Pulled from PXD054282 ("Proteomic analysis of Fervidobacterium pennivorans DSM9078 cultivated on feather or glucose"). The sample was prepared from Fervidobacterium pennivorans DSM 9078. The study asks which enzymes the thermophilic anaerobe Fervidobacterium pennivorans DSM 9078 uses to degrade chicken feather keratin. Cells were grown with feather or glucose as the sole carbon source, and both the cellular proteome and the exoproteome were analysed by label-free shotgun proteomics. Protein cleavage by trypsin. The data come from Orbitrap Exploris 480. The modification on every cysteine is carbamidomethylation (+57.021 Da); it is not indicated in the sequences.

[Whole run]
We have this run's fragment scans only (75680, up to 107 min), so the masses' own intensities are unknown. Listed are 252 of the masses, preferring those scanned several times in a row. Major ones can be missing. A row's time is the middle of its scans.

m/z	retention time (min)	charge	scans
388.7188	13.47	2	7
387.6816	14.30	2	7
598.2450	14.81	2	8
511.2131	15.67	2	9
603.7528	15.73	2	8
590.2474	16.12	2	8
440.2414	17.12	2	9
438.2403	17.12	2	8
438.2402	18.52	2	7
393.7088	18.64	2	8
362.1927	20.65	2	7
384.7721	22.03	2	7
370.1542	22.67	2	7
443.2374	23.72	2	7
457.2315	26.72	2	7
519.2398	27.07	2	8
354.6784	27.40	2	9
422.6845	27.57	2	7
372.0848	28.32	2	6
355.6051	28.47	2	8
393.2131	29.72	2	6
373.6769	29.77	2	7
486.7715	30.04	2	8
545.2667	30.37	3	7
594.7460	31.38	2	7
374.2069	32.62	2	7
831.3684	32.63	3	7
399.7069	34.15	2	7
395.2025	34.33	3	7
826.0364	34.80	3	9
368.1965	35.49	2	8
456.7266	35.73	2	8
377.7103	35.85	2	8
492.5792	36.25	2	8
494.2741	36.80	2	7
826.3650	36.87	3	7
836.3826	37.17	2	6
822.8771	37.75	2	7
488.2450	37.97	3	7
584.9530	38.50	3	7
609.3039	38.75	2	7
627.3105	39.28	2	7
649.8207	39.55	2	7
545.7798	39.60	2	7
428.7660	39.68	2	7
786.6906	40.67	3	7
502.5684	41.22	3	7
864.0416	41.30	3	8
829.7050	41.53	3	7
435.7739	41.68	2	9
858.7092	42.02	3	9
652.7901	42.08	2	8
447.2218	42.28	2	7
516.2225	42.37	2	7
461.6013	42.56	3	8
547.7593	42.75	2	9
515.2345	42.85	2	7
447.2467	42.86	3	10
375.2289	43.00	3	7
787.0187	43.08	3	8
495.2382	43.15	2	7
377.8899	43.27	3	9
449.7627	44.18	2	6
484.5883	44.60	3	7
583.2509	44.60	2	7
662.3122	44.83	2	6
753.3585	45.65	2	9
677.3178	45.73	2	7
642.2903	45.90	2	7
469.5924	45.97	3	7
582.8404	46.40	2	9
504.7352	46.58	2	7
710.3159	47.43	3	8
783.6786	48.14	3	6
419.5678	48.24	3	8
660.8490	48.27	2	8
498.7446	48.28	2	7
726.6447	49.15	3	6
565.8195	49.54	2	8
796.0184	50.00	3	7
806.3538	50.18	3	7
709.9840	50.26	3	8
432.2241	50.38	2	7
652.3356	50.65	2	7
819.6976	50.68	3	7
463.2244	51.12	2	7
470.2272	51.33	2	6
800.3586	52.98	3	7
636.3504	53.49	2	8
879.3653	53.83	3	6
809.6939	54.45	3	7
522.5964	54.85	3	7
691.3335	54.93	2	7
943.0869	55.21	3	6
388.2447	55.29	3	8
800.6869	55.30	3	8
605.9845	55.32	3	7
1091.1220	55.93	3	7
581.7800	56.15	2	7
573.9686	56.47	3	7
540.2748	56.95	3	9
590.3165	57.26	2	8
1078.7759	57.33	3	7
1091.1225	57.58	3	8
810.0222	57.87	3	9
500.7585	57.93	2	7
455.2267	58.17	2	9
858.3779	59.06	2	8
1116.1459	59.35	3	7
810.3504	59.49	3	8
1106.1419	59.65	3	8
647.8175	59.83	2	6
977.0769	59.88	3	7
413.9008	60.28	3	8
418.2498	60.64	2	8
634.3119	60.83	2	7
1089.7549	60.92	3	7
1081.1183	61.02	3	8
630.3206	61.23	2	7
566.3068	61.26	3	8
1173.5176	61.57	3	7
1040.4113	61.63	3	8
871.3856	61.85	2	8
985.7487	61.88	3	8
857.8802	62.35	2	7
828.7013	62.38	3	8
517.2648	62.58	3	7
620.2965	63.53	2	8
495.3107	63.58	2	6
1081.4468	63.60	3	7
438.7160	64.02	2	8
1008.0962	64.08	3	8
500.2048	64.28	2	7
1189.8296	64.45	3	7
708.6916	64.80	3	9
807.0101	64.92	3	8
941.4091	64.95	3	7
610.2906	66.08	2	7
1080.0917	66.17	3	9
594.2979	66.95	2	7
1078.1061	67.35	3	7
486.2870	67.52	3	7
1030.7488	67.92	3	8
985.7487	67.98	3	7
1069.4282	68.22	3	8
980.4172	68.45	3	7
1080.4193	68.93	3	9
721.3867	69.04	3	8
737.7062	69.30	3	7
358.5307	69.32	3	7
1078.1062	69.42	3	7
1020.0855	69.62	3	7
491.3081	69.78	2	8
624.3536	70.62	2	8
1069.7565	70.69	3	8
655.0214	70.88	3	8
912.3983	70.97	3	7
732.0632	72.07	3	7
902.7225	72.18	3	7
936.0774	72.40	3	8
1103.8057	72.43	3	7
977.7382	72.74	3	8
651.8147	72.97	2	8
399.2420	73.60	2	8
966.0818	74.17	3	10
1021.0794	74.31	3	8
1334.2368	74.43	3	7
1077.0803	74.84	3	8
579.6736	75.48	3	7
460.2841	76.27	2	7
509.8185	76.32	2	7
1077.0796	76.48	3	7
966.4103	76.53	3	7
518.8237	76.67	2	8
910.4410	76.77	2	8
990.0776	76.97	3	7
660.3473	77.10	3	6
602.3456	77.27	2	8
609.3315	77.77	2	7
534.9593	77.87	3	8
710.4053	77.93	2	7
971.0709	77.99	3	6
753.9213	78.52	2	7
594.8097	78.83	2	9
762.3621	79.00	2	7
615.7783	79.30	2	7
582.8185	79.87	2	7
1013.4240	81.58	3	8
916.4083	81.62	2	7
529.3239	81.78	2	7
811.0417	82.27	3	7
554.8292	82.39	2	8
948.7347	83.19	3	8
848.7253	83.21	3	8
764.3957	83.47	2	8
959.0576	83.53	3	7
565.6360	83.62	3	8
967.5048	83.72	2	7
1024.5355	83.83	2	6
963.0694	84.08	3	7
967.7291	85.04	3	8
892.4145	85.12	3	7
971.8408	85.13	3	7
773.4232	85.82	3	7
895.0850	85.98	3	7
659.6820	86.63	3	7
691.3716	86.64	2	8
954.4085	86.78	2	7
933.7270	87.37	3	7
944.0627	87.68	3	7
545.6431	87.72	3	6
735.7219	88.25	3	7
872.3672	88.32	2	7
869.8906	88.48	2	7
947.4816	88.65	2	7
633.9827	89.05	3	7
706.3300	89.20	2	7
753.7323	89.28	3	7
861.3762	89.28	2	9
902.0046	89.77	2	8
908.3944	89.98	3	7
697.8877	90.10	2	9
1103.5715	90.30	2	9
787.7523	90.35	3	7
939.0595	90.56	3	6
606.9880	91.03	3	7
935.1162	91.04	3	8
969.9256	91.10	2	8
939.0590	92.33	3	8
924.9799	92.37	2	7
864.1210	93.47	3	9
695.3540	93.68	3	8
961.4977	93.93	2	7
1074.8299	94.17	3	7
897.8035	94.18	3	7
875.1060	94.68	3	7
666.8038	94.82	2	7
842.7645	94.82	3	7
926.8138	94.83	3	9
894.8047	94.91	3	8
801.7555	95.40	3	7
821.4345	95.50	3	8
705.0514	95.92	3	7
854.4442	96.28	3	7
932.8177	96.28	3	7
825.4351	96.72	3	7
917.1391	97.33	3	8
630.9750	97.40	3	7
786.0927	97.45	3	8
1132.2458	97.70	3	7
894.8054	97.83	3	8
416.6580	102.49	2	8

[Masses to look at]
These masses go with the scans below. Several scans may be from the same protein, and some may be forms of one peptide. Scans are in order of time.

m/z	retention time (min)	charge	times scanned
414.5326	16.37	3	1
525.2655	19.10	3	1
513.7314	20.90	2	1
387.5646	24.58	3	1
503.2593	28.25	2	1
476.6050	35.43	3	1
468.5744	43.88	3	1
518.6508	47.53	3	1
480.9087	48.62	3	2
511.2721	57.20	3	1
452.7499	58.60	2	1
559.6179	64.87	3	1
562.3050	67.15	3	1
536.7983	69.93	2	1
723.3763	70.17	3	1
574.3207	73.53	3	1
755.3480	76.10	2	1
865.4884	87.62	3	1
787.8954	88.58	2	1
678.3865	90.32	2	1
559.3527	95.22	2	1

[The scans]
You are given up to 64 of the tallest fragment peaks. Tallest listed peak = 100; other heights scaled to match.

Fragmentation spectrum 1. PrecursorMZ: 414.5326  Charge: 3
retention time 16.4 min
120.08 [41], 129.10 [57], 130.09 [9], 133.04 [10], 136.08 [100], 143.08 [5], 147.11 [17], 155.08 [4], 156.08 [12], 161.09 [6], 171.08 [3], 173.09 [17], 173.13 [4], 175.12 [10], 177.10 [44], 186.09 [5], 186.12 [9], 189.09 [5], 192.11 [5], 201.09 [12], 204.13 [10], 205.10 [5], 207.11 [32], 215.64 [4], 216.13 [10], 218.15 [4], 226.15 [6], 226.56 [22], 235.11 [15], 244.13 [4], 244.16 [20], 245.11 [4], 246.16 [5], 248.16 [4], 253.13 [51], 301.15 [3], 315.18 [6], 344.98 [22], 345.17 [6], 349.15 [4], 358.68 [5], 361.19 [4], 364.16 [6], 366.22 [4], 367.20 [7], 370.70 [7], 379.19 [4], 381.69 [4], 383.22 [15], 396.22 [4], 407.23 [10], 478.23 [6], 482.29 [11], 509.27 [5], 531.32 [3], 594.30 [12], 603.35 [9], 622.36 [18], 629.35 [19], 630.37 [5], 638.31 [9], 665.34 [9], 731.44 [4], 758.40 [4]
First choice: SKELCEQYGK
Reliability: toss-up
Protein: N-acetyl-beta-hexosaminidase (Ferpe_0259, H9UA62), if the peptide is right
Labelled peaks:
y1-H2O 129.10
y1-NH3 130.09
immonium C(cam) 133.04
immonium Y 136.08
y1 147.11
b3(2+) 173.09
y2-H2O 186.12
y2 204.13
b2 216.13
b3 345.17
int. QYG 349.15
y3 367.20
y4-NH3 478.23

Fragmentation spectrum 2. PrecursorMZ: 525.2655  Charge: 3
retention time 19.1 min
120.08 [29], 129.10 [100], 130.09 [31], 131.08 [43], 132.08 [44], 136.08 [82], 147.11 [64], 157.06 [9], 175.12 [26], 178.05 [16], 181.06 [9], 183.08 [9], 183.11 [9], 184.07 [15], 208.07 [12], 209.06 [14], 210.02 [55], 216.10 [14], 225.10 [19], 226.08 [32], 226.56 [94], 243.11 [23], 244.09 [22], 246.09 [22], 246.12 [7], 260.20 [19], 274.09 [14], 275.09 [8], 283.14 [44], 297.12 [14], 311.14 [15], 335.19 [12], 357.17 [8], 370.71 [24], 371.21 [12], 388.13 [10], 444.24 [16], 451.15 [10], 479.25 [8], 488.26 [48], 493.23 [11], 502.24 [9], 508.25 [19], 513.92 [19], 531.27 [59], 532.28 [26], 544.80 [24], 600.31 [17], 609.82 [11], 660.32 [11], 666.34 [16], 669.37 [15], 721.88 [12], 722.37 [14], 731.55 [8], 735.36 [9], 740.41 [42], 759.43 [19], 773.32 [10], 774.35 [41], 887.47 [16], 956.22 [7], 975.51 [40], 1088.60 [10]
First choice: NQNELSEENKQLK
Reliability: near certain
Protein: Protein GrpE (grpE, H9UEI3)
Labelled peaks:
y1-H2O 129.10
y1-NH3 130.09
y1 147.11
b2-H2O 225.10
b2-NH3 226.08
b2 243.11
y2 260.20
y6-H2O(2+) 371.21
y8-H2O(2+) 479.25
y8(2+) 488.26
y9(2+) 544.80
y11(2+) 666.34
y6 759.43
y8 975.51
y9 1088.60

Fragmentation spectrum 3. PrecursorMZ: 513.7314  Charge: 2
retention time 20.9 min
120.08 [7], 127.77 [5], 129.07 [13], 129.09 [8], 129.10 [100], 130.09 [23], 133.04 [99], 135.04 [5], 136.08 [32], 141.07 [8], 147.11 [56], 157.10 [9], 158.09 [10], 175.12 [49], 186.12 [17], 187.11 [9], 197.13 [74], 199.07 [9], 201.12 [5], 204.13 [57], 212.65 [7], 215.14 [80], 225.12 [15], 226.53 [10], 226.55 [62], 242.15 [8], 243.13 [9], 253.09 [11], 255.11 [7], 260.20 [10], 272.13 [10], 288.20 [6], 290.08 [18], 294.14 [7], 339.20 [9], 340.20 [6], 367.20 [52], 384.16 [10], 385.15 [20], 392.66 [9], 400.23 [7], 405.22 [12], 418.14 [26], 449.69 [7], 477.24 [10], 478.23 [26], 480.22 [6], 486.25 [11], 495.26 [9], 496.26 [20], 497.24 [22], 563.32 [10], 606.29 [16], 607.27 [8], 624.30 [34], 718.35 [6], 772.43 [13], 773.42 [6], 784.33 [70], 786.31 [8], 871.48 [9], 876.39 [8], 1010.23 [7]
First choice: ELCEQYGK
Reliability: near certain
Protein: N-acetyl-beta-hexosaminidase (Ferpe_0259, H9UA62)
Labelled peaks:
y1-H2O 129.10
y1-NH3 130.09
immonium C(cam) 133.04
immonium Y 136.08
y1 147.11
y2-H2O 186.12
y2-NH3 187.11
y2 204.13
a2 215.14
b2-H2O 225.12
b2 243.13
int. CE 290.08
y3 367.20
y6-NH3(2+) 384.16
b3-H2O 385.15
y6(2+) 392.66
int. CEQ 418.14
y4-H2O 477.24
y4-NH3 478.23
y4 495.26
y5-H2O 606.29
y5-NH3 607.27
y5 624.30
y6 784.33

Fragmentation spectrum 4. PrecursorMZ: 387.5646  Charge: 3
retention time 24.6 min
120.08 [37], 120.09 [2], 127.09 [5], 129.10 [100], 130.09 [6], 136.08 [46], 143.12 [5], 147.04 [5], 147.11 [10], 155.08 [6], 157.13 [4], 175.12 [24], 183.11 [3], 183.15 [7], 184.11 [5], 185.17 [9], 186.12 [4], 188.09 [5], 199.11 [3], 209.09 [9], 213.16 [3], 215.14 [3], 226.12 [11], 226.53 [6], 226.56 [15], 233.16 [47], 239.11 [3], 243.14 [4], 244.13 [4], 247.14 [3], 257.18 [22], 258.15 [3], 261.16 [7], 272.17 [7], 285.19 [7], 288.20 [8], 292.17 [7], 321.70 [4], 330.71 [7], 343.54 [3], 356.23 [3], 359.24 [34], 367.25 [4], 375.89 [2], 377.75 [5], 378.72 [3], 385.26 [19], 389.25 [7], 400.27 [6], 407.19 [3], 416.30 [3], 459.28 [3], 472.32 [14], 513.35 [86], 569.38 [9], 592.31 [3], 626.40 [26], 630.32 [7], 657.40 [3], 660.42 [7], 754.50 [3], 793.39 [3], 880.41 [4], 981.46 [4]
First choice: DKYKGPIAIR
Reliability: near certain
Protein: 1-deoxy-D-xylulose-5-phosphate synthase (dxs, H9U9M2)
Labelled peaks:
immonium Y 136.08
y1 175.12
b2-H2O 226.12
b2 244.13
y5(2+) 285.19
y2 288.20
y3 359.24
y7(2+) 377.75
b3 407.19
y8(2+) 459.28
y4 472.32
y5 569.38
b5 592.31
y6 626.40
y7 754.50

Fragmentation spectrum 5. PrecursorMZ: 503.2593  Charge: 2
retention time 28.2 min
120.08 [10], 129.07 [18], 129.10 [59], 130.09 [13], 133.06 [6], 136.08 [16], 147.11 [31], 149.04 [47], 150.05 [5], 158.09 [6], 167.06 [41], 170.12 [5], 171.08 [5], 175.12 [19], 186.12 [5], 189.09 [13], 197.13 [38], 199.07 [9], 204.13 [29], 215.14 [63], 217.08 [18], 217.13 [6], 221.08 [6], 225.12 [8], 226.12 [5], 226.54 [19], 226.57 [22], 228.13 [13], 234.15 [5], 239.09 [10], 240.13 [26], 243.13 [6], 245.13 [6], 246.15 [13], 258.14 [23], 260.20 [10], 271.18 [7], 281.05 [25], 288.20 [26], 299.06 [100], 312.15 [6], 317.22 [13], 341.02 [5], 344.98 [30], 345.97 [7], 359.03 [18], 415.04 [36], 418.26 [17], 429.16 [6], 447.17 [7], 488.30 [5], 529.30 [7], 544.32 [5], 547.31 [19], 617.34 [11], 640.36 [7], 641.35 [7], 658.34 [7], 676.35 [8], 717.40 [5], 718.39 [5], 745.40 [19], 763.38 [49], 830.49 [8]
First choice: EISEETLGK
Reliability: near certain
Protein: N-acetyl-beta-hexosaminidase (Ferpe_0259, H9UA62)
Labelled peaks:
y1-H2O 129.10
y1-NH3 130.09
y1 147.11
y2-H2O 186.12
y2 204.13
a2 215.14
b2-H2O 225.12
b2 243.13
b3-H2O 312.15
y3 317.22
y4 418.26
y5-H2O 529.30
y5 547.31
y6-H2O 658.34
y6 676.35
y7 763.38

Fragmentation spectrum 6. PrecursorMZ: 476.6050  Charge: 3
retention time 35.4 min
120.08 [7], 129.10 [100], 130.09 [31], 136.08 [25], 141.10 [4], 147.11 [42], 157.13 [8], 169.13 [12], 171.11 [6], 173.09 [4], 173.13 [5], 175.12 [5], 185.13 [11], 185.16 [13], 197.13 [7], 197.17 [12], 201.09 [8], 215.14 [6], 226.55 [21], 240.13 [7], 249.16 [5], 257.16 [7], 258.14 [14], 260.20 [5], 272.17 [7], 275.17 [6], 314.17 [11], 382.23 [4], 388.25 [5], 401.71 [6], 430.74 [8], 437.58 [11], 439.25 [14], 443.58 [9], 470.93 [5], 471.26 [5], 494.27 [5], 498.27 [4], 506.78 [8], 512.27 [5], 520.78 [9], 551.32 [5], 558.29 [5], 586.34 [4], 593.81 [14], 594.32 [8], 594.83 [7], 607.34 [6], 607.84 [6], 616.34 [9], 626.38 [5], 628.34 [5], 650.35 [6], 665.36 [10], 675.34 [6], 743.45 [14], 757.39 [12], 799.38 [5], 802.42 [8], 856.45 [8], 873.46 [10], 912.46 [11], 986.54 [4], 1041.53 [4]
First choice: KLAELAHNYLQK
Reliability: near certain
Protein: Single-stranded DNA-binding protein (Ferpe_0231, H9UA37)
Labelled peaks:
y1-H2O 129.10
y1-NH3 130.09
immonium Y 136.08
y1 147.11
y2-H2O 257.16
y2-NH3 258.14
y2 275.17
int. LAE 314.17
b7(2+) 382.23
y3 388.25
y6(2+) 401.71
b8-NH3(2+) 430.74
b8(2+) 439.25
prec-NH3(3+) 470.93
prec-NH3(3+) 13C 471.26
b9-NH3(2+) 512.27
b9(2+) 520.78
y4 551.32
y9(2+) 558.29
y10(2+) 593.81
b6 626.38
y11(2+) 650.35
y5 665.36
y6 802.42
y7 873.46
y8 986.54

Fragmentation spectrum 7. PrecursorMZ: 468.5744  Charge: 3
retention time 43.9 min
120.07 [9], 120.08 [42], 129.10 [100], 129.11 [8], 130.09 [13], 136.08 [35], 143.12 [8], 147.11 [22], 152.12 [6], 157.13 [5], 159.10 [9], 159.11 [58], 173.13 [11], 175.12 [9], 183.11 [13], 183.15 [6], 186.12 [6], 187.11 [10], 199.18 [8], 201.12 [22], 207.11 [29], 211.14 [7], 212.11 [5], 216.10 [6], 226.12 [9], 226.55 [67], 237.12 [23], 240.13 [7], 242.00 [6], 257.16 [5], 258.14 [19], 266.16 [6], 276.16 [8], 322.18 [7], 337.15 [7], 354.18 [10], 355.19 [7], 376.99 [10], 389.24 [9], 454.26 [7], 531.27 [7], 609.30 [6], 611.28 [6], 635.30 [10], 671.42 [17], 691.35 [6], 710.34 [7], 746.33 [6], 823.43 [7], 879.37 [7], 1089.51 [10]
First choice: SVKPLDEDMLEK
Reliability: near certain
Protein: 1-deoxy-D-xylulose-5-phosphate synthase (dxs, H9U9M2)
Labelled peaks:
y1-H2O 129.10
y1-NH3 130.09
y1 147.11
a2 159.11
b2 187.11
y2-H2O 258.14
y2 276.16
y3 389.24
int. KPLD 454.26
y10(2+) 609.30
y5 635.30
y6-H2O 746.33
y7 879.37
y9 1089.51

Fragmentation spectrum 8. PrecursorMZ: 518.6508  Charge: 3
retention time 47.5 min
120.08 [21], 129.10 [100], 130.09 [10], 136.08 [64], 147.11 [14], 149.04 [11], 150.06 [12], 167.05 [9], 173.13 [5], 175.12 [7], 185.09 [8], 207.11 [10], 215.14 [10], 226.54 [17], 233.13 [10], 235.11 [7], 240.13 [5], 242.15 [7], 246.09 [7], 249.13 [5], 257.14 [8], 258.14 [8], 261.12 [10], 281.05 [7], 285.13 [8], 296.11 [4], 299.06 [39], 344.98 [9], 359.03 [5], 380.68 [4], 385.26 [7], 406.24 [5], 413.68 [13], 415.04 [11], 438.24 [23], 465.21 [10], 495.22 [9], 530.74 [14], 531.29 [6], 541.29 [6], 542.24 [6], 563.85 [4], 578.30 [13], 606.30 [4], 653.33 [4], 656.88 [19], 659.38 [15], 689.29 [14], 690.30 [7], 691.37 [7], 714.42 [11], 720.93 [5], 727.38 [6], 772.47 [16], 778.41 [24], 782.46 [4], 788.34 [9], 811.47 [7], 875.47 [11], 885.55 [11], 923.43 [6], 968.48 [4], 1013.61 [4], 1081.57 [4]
First choice: LKGELQIIKENLR
Reliability: very likely
Protein: N-acetyl-beta-hexosaminidase (Ferpe_0259, H9UA62)
Labelled peaks:
y1 175.12
y4 531.29
y9(2+) 563.85
y11(2+) 656.88
y5 659.38
y12(2+) 720.93
y6 772.47
b7 782.46
y7 885.55
y8 1013.61

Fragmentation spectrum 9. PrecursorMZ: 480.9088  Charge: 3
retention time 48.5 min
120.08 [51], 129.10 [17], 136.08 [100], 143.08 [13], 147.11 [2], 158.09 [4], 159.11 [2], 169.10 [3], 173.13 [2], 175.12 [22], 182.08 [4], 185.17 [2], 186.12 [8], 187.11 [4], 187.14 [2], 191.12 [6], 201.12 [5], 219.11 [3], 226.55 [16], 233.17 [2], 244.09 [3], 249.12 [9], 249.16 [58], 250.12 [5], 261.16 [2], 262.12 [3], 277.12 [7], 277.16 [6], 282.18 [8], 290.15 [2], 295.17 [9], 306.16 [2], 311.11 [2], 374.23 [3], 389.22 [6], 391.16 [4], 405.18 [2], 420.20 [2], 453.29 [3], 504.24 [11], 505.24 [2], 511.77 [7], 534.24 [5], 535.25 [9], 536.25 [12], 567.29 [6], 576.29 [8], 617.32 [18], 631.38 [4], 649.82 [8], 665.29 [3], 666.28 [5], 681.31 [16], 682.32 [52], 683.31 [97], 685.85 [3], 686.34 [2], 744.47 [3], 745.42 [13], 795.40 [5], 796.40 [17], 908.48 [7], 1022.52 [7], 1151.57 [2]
First choice: AAFENYKLDVDR
Reliability: near certain
Protein: Protein GrpE (grpE, H9UEI3)
Labelled peaks:
immonium F 120.08
immonium Y 136.08
b2 143.08
y1-NH3 158.09
y1 175.12
b3 290.15
y3 389.22
int. FEN 391.16
y4 504.24
y8(2+) 511.77
b10-H2O(2+) 567.29
b10(2+) 576.29
y5 617.32
y10(2+) 649.82
y6 745.42
y7 908.48
y8 1022.52
b10 1151.57

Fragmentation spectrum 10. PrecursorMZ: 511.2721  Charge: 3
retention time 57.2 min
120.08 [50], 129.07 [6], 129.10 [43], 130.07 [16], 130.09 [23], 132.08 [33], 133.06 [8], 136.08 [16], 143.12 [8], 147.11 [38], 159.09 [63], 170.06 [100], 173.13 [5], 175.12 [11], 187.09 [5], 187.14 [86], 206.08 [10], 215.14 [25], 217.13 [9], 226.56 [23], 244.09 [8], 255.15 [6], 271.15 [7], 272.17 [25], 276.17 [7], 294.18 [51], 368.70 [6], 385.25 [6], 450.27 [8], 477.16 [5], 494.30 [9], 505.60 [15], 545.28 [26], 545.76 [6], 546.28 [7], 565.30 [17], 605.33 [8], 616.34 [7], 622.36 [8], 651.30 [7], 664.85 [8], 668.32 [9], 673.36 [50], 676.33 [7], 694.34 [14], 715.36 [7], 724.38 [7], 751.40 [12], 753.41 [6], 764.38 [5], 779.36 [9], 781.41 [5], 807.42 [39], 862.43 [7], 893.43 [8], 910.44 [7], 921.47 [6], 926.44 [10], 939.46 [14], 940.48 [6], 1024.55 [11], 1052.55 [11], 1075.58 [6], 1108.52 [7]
First choice: WNRPGGLEQSIFK
Reliability: near certain
Protein: N-acetyl-beta-hexosaminidase (Ferpe_0259, H9UA62)
Labelled peaks:
immonium F 120.08
y1-H2O 129.10
y1-NH3 130.09
y1 147.11
immonium W 159.09
y2-H2O 276.17
y2 294.18
y4 494.30
prec-NH3(3+) 505.60
y5-NH3 605.33
y11(2+) 616.34
y5 622.36
b6-NH3 651.30
y12-NH3(2+) 664.85
b6 668.32
y12(2+) 673.36
y6 751.40
a7 753.41
b7-NH3 764.38
b7 781.41
b8-NH3 893.43
b8 910.44
y10 1075.58
b10-NH3 1108.52

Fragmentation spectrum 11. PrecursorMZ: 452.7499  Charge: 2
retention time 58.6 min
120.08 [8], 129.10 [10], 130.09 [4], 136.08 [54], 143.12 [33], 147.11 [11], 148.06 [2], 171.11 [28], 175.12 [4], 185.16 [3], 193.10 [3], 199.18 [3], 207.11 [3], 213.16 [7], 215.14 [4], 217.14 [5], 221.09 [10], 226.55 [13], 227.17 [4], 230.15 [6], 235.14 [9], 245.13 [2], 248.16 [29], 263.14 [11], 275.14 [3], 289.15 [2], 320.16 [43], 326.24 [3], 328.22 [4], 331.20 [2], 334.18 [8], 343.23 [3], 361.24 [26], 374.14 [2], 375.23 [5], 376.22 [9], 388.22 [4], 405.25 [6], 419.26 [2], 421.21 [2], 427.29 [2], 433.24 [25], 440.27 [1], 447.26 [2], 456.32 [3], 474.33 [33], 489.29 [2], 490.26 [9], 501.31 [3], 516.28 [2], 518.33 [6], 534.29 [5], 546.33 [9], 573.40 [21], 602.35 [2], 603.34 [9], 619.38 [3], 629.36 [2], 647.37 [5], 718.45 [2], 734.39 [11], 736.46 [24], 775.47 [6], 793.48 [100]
First choice: GIMIDISR
Reliability: very likely
Protein: N-acetyl-beta-hexosaminidase (Ferpe_0259, H9UA62)
Labelled peaks:
a2 143.12
b2 171.11
y1 175.12
y3 375.23
y4 490.26
y5 603.34
y6 734.39

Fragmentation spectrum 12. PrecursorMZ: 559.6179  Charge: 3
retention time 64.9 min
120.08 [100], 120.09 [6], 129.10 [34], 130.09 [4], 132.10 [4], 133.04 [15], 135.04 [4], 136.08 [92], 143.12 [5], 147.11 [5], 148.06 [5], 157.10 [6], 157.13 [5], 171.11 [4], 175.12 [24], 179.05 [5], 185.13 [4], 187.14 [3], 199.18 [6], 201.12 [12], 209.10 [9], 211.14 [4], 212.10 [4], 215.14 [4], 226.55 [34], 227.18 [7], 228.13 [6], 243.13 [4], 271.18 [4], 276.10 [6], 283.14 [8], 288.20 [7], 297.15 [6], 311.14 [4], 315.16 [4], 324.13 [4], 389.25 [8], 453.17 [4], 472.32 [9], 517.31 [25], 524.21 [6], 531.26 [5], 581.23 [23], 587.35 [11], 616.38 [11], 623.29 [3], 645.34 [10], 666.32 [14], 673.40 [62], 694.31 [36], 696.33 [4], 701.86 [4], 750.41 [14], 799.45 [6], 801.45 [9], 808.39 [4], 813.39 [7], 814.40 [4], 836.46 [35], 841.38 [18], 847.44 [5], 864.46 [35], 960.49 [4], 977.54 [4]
First choice: AHDEAGLFYGVQTLR
Reliability: near certain
Protein: N-acetyl-beta-hexosaminidase (Ferpe_0259, H9UA62)
Labelled peaks:
immonium F 120.08
int. GV-CO 129.10
immonium Y 136.08
int. GL-CO 143.12
int. GV 157.10
int. GL 171.11
y1 175.12
int. TL-CO 187.14
b2 209.10
int. TL 215.14
int. VQ 228.13
y2-NH3 271.18
int. FY-CO 283.14
y2 288.20
int. FY 311.14
b3 324.13
y3 389.25
b4 453.17
y4 517.31
b5 524.21
b6 581.23
y5 616.38
a7 666.32
y6 673.40
b7 694.31
a8 813.39
y7 836.46
b8 841.38

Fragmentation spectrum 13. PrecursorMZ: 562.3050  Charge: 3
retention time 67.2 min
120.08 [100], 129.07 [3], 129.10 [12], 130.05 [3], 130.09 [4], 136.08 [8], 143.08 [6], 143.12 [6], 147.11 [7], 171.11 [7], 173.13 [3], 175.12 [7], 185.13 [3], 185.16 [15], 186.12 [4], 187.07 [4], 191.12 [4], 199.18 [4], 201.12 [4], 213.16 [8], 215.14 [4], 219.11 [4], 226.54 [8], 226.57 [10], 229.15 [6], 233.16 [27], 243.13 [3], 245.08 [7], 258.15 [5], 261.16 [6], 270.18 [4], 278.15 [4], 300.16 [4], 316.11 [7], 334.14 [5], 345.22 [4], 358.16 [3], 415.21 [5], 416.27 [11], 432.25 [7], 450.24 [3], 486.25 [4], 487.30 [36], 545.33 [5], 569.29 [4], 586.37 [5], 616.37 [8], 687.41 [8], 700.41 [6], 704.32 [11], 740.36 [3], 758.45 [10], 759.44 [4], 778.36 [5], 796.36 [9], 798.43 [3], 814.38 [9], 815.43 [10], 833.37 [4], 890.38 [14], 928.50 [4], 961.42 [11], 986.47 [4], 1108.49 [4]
First choice: FGAGHVGTSIAAALGVEK
Reliability: very likely
Protein: 1-deoxy-D-xylulose-5-phosphate synthase (dxs, H9U9M2)
Labelled peaks:
immonium F 120.08
y1-H2O 129.10
y1-NH3 130.09
y1 147.11
y2-H2O 258.15
int. LGV 270.18
y4 432.25
y5 545.33
b6 569.29
y6 616.37
y7 687.41
y8 758.45
b9-H2O 796.36
b9 814.38
Probable co-eluting peptide: FLEDAFAGESMAHMK, charge 3, m/z 561.92; its peaks: b2 261.16, y2 278.15, y3 415.21, y4 486.25, y6 704.32, y7 833.37, y8 890.38, y10 1108.49

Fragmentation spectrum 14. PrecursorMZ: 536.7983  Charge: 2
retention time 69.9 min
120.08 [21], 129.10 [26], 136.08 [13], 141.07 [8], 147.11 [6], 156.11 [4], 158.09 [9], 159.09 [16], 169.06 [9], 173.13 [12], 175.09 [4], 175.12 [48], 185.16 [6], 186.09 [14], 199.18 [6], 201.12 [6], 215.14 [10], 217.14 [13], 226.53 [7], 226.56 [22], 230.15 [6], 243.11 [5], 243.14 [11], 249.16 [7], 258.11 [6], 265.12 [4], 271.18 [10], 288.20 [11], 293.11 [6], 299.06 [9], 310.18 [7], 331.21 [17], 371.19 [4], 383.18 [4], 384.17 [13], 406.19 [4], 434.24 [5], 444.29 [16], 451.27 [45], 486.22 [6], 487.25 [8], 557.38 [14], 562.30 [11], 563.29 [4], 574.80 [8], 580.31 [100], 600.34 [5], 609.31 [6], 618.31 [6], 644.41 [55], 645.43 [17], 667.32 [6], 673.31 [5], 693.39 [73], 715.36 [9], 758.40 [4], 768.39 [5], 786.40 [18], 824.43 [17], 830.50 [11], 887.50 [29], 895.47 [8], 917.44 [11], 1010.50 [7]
First choice: ANGWSLIGVR
Reliability: near certain
Protein: 1-deoxy-D-xylulose-5-phosphate synthase (dxs, H9U9M2)
Labelled peaks:
a2 158.09
immonium W 159.09
b2-NH3 169.06
y1 175.12
b2 186.09
b3 243.11
y3 331.21
y4 444.29
y5 557.38
y6 644.41
y7 830.50
y8 887.50
Probable co-eluting peptide: TKQEIDAMIEYIR, charge 3, m/z 537.28; its peaks: b2 230.15, y2 288.20, y3 451.27, b4 487.25, y4 580.31, b5 600.34, y5 693.39, b6 715.36, b7 786.40, y7 895.47, b8 917.44, y8 1010.50

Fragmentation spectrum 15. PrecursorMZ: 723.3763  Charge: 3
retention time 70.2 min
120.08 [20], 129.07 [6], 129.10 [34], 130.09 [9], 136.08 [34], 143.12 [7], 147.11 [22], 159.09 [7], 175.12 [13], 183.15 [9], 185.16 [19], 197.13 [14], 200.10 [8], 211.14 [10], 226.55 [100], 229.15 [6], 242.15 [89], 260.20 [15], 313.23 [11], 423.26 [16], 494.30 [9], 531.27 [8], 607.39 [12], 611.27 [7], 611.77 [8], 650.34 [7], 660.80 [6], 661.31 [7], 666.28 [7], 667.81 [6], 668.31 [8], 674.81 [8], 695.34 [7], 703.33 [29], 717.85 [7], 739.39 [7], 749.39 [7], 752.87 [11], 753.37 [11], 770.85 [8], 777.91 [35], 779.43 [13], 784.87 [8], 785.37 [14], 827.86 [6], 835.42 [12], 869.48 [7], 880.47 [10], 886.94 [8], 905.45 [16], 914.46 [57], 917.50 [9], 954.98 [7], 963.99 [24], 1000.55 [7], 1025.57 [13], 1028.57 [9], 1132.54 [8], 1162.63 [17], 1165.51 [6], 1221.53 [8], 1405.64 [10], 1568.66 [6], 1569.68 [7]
First choice: AGLVGTDGPTHHGVFDIAYLK
Reliability: near certain
Protein: 1-deoxy-D-xylulose-5-phosphate synthase (dxs, H9U9M2)
Labelled peaks:
immonium F 120.08
b2 129.07
y1-H2O 129.10
y1-NH3 130.09
immonium Y 136.08
y1 147.11
b3 242.15
y2 260.20
y3 423.26
y4 494.30
y5 607.39
b14(2+) 650.34
y13(2+) 749.39
y14(2+) 777.91
y15(2+) 835.42
y7 869.48
y17-H2O(2+) 905.45
y17(2+) 914.46
y18(2+) 963.99
y9 1025.57
y10 1162.63

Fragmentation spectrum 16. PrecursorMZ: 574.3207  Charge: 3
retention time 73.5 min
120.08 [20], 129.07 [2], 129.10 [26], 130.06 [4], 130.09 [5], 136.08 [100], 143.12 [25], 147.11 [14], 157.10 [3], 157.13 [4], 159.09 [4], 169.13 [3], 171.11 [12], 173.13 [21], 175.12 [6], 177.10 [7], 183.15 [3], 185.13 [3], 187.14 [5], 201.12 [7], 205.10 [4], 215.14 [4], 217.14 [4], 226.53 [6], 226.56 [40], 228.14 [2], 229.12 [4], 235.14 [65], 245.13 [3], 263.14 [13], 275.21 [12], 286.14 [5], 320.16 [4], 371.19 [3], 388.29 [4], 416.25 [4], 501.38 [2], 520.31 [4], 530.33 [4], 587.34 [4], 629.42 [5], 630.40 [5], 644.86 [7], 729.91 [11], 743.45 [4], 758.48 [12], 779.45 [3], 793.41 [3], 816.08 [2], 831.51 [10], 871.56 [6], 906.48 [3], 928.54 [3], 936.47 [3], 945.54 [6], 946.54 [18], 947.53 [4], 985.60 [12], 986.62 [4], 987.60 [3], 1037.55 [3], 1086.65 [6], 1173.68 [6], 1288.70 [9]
First choice: YVGLDSTNIEQLIKK
Reliability: near certain
Protein: 1-deoxy-D-xylulose-5-phosphate synthase (dxs, H9U9M2)
Labelled peaks:
y1-H2O 129.10
y1-NH3 130.09
immonium Y 136.08
int. GL-CO 143.12
y1 147.11
int. VG 157.10
int. GL 171.11
int. LD-CO 201.12
int. NI 228.14
int. LD 229.12
a2 235.14
b2 263.14
y2 275.21
int. GLD 286.14
b3 320.16
int. IEQ 371.19
y3 388.29
y4 501.38
y10(2+) 587.34
y11(2+) 644.86
y13(2+) 729.91
y6 758.48
y14(2+) 779.45
y7 871.56
y8 985.60
y9 1086.65
y10 1173.68
y11 1288.70

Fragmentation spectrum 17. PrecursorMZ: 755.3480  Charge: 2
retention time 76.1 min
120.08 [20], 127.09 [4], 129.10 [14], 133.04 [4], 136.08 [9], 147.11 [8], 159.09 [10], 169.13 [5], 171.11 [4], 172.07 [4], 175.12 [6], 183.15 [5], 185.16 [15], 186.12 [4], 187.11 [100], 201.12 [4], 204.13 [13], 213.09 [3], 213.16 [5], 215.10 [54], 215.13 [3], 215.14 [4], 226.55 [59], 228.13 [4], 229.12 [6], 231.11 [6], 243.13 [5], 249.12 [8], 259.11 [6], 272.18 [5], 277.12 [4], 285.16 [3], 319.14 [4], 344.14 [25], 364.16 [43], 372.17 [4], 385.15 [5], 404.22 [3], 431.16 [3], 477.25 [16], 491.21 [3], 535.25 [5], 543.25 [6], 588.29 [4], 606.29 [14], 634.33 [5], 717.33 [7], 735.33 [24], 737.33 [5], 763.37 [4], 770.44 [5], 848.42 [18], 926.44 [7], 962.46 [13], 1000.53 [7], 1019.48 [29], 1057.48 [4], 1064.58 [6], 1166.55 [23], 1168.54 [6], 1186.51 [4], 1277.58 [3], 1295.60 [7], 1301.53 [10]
First choice: DVEFGNLEEICGK
Reliability: near certain
Protein: 1-deoxy-D-xylulose-5-phosphate synthase (dxs, H9U9M2)
Labelled peaks:
immonium F 120.08
y1-H2O 129.10
immonium C(cam) 133.04
y1 147.11
int. GN 172.07
y2-H2O 186.12
a2 187.11
int. VE-CO 201.12
y2 204.13
b2 215.10
int. LE-CO 215.14
int. NL 228.13
int. VE 229.12
int. LE 243.13
int. EF-CO 249.12
int. EF-H2O 259.11
int. EF 277.12
int. GNL 285.16
int. FGN 319.14
b3 344.14
y3 364.16
int. LEE 372.17
y4 477.25
b4 491.21
y5-H2O 588.29
y5 606.29
y6 735.33
y7 848.42
y8 962.46
y9 1019.48
y10 1166.55
y11-H2O 1277.58
y11 1295.60

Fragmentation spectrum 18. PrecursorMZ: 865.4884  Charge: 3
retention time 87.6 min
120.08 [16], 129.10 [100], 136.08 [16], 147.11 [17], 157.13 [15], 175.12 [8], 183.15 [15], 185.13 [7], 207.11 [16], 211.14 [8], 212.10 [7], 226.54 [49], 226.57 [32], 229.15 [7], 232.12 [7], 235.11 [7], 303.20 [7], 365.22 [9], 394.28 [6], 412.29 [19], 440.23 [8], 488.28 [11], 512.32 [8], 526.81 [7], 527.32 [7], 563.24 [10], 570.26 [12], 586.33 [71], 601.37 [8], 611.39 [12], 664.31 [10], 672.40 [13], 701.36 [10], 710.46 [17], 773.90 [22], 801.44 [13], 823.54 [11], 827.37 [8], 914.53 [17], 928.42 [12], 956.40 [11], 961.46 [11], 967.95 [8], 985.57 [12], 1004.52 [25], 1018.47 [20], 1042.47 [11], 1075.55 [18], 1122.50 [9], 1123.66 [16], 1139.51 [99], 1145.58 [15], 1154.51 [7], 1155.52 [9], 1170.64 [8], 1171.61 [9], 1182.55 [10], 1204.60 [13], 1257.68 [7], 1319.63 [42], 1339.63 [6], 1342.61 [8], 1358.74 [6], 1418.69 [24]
First choice: KANVVVVIGDGALTSGQALEALNQVK
Reliability: near certain
Protein: 1-deoxy-D-xylulose-5-phosphate synthase (dxs, H9U9M2)
Labelled peaks:
y1-H2O 129.10
y1 147.11
y2-NH3 229.15
y4 488.28
b5 512.32
b11(2+) 526.81
y5 601.37
b6 611.39
y6 672.40
b7 710.46
y7 801.44
b8 823.54
y8 914.53
y9 985.57
b12 1123.66
y11 1170.64
y12 1257.68
y13 1358.74

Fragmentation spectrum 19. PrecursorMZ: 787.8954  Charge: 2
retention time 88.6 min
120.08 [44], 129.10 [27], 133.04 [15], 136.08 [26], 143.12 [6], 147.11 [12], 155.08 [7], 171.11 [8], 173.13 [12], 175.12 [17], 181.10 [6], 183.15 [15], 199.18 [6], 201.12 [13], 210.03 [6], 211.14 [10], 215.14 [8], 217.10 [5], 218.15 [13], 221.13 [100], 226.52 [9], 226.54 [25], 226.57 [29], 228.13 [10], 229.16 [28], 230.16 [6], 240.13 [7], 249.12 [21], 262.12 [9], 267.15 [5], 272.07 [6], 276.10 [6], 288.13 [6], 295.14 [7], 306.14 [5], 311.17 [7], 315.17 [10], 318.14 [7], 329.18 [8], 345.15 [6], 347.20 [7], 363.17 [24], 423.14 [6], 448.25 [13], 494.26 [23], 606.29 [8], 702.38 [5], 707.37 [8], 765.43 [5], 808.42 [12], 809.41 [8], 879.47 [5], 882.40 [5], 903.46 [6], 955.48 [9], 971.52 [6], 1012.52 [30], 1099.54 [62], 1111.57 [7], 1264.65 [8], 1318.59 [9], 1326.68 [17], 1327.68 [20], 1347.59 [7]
First choice: TFGGISGFTNVFEAK
Reliability: very likely
Other contenders: TFGGLSGFTNVFEAK - long shot
Protein: 1-deoxy-D-xylulose-5-phosphate synthase (dxs, H9U9M2)
Labelled peaks under the best match:
immonium F 120.08
y1-H2O 129.10
int. GI-CO 143.12
y1 147.11
int. GI 171.11
y2-NH3 201.12
y2 218.15
a2 221.13
int. GGI 228.13
b2 249.12
int. FGG 262.12
b3-H2O 288.13
b3 306.14
int. TNV 315.17
y3-H2O 329.18
y3 347.20
b4 363.17
y4 494.26
y6 707.37
y7 808.42
y8 955.48
y9 1012.52
y10 1099.54
y13 1326.68
y13 13C 1327.68

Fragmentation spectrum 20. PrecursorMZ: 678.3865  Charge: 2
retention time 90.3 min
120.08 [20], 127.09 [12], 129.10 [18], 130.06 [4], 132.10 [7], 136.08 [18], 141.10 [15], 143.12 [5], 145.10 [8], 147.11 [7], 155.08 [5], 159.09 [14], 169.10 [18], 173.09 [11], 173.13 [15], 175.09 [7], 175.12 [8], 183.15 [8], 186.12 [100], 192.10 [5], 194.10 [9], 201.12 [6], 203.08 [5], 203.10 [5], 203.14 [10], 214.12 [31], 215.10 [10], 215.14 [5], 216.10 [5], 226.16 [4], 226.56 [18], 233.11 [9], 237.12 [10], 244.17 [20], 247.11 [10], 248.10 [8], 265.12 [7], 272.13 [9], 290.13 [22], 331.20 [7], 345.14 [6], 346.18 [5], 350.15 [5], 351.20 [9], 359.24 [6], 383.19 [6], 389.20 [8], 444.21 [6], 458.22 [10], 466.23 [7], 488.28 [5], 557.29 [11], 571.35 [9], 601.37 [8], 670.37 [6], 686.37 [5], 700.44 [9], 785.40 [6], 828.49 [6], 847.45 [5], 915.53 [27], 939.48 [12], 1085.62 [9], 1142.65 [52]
First choice: NVGGLSQVLEALR
Reliability: near certain
Protein: 1-deoxy-D-xylulose-5-phosphate synthase (dxs, H9U9M2)
Labelled peaks:
y1 175.12
a2 186.12
b2 214.12
y3 359.24
y4 488.28
y5 601.37
y6 700.44
y7 828.49
y8 915.53
y10 1085.62
y11 1142.65

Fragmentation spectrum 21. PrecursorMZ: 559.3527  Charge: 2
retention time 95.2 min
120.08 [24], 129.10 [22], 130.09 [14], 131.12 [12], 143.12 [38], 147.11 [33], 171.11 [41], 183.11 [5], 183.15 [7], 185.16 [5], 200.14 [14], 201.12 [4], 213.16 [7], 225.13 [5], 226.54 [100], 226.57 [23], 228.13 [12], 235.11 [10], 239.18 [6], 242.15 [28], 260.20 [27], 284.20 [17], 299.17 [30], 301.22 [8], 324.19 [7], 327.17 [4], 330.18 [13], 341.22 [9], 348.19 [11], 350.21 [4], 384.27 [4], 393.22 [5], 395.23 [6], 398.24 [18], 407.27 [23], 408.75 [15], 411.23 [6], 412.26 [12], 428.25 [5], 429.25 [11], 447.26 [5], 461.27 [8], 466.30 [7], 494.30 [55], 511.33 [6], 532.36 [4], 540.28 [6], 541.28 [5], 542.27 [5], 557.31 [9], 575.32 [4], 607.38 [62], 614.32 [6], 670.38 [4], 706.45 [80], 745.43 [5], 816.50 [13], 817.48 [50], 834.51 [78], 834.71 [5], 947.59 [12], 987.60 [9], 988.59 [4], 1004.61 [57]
First choice: LGIQVLSFLK
Reliability: near certain
Protein: N-acetyl-beta-hexosaminidase (Ferpe_0259, H9UA62)
Labelled peaks:
immonium F 120.08
y1-H2O 129.10
y1-NH3 130.09
a2 143.12
y1 147.11
b2 171.11
int. LS-H2O 183.11
int. VL-CO 185.16
int. QV-CO 200.14
int. LS 201.12
int. VL 213.16
int. QV 228.13
int. SF 235.11
int. IQ 242.15
y2 260.20
b3 284.20
int. GIQ 299.17
int. LSF-H2O 330.18
int. IQV 341.22
int. LSF 348.19
b4-NH3 395.23
int. GIQV 398.24
y3 407.27
y7-H2O(2+) 408.75
b4 412.26
int. QVLS 428.25
int. VLSF 447.26
int. LSFL 461.27
y4 494.30
y5 607.38
y6 706.45
y7-H2O 816.50
y7-NH3 817.48
y7 834.51
y8 947.59
y9 1004.61

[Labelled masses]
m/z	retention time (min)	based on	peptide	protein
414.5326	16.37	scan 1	SKELCEQYGK (only a guess)	N-acetyl-beta-hexosaminidase (H9UA62), if the peptide is right
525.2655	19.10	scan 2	NQNELSEENKQLK	grpE
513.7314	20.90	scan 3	ELCEQYGK	N-acetyl-beta-hexosaminidase (H9UA62)
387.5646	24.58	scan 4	DKYKGPIAIR	dxs
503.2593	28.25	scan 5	EISEETLGK	N-acetyl-beta-hexosaminidase (H9UA62)
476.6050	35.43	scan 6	KLAELAHNYLQK	Single-stranded DNA-binding protein (H9UA37)
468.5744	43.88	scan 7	SVKPLDEDMLEK	dxs
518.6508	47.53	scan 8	LKGELQIIKENLR	N-acetyl-beta-hexosaminidase (H9UA62)
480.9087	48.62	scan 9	AAFENYKLDVDR	grpE
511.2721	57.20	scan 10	WNRPGGLEQSIFK	N-acetyl-beta-hexosaminidase (H9UA62)
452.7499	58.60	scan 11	GIMIDISR	N-acetyl-beta-hexosaminidase (H9UA62)
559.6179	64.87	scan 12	AHDEAGLFYGVQTLR	N-acetyl-beta-hexosaminidase (H9UA62)
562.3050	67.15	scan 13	FGAGHVGTSIAAALGVEK	dxs
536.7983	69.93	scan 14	ANGWSLIGVR	dxs
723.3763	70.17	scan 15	AGLVGTDGPTHHGVFDIAYLK	dxs
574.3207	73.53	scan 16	YVGLDSTNIEQLIKK	dxs
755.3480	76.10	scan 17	DVEFGNLEEICGK	dxs
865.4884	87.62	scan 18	KANVVVVIGDGALTSGQALEALNQVK	dxs
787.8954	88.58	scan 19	TFGGISGFTNVFEAK	dxs
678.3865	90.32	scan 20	NVGGLSQVLEALR	dxs
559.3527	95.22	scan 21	LGIQVLSFLK	N-acetyl-beta-hexosaminidase (H9UA62)

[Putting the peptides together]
- Scans 2 and 9: 2 peptides of Protein GrpE (grpE, H9UEI3). These scans cover residues 37-49 and 71-82 of its 212 residues.
- Scans 3, 5, 8, 10, 11, 12 and 21: 7 peptides of N-acetyl-beta-hexosaminidase (Ferpe_0259, H9UA62). These scans cover residues 92-106, 134-141, 294-301, 504-525, 550-559 and 593-605 of its 622 residues. Scan 1 may belong here too.
- Scans 4, 7, 13, 14, 15, 16, 17, 18, 19 and 20: 10 peptides of 1-deoxy-D-xylulose-5-phosphate synthase (dxs, H9U9M2). These scans cover residues 98-112, 116-133, 141-166, 186-198, 416-436, 464-473, 477-489, 525-546 and 607-621 of its 629 residues.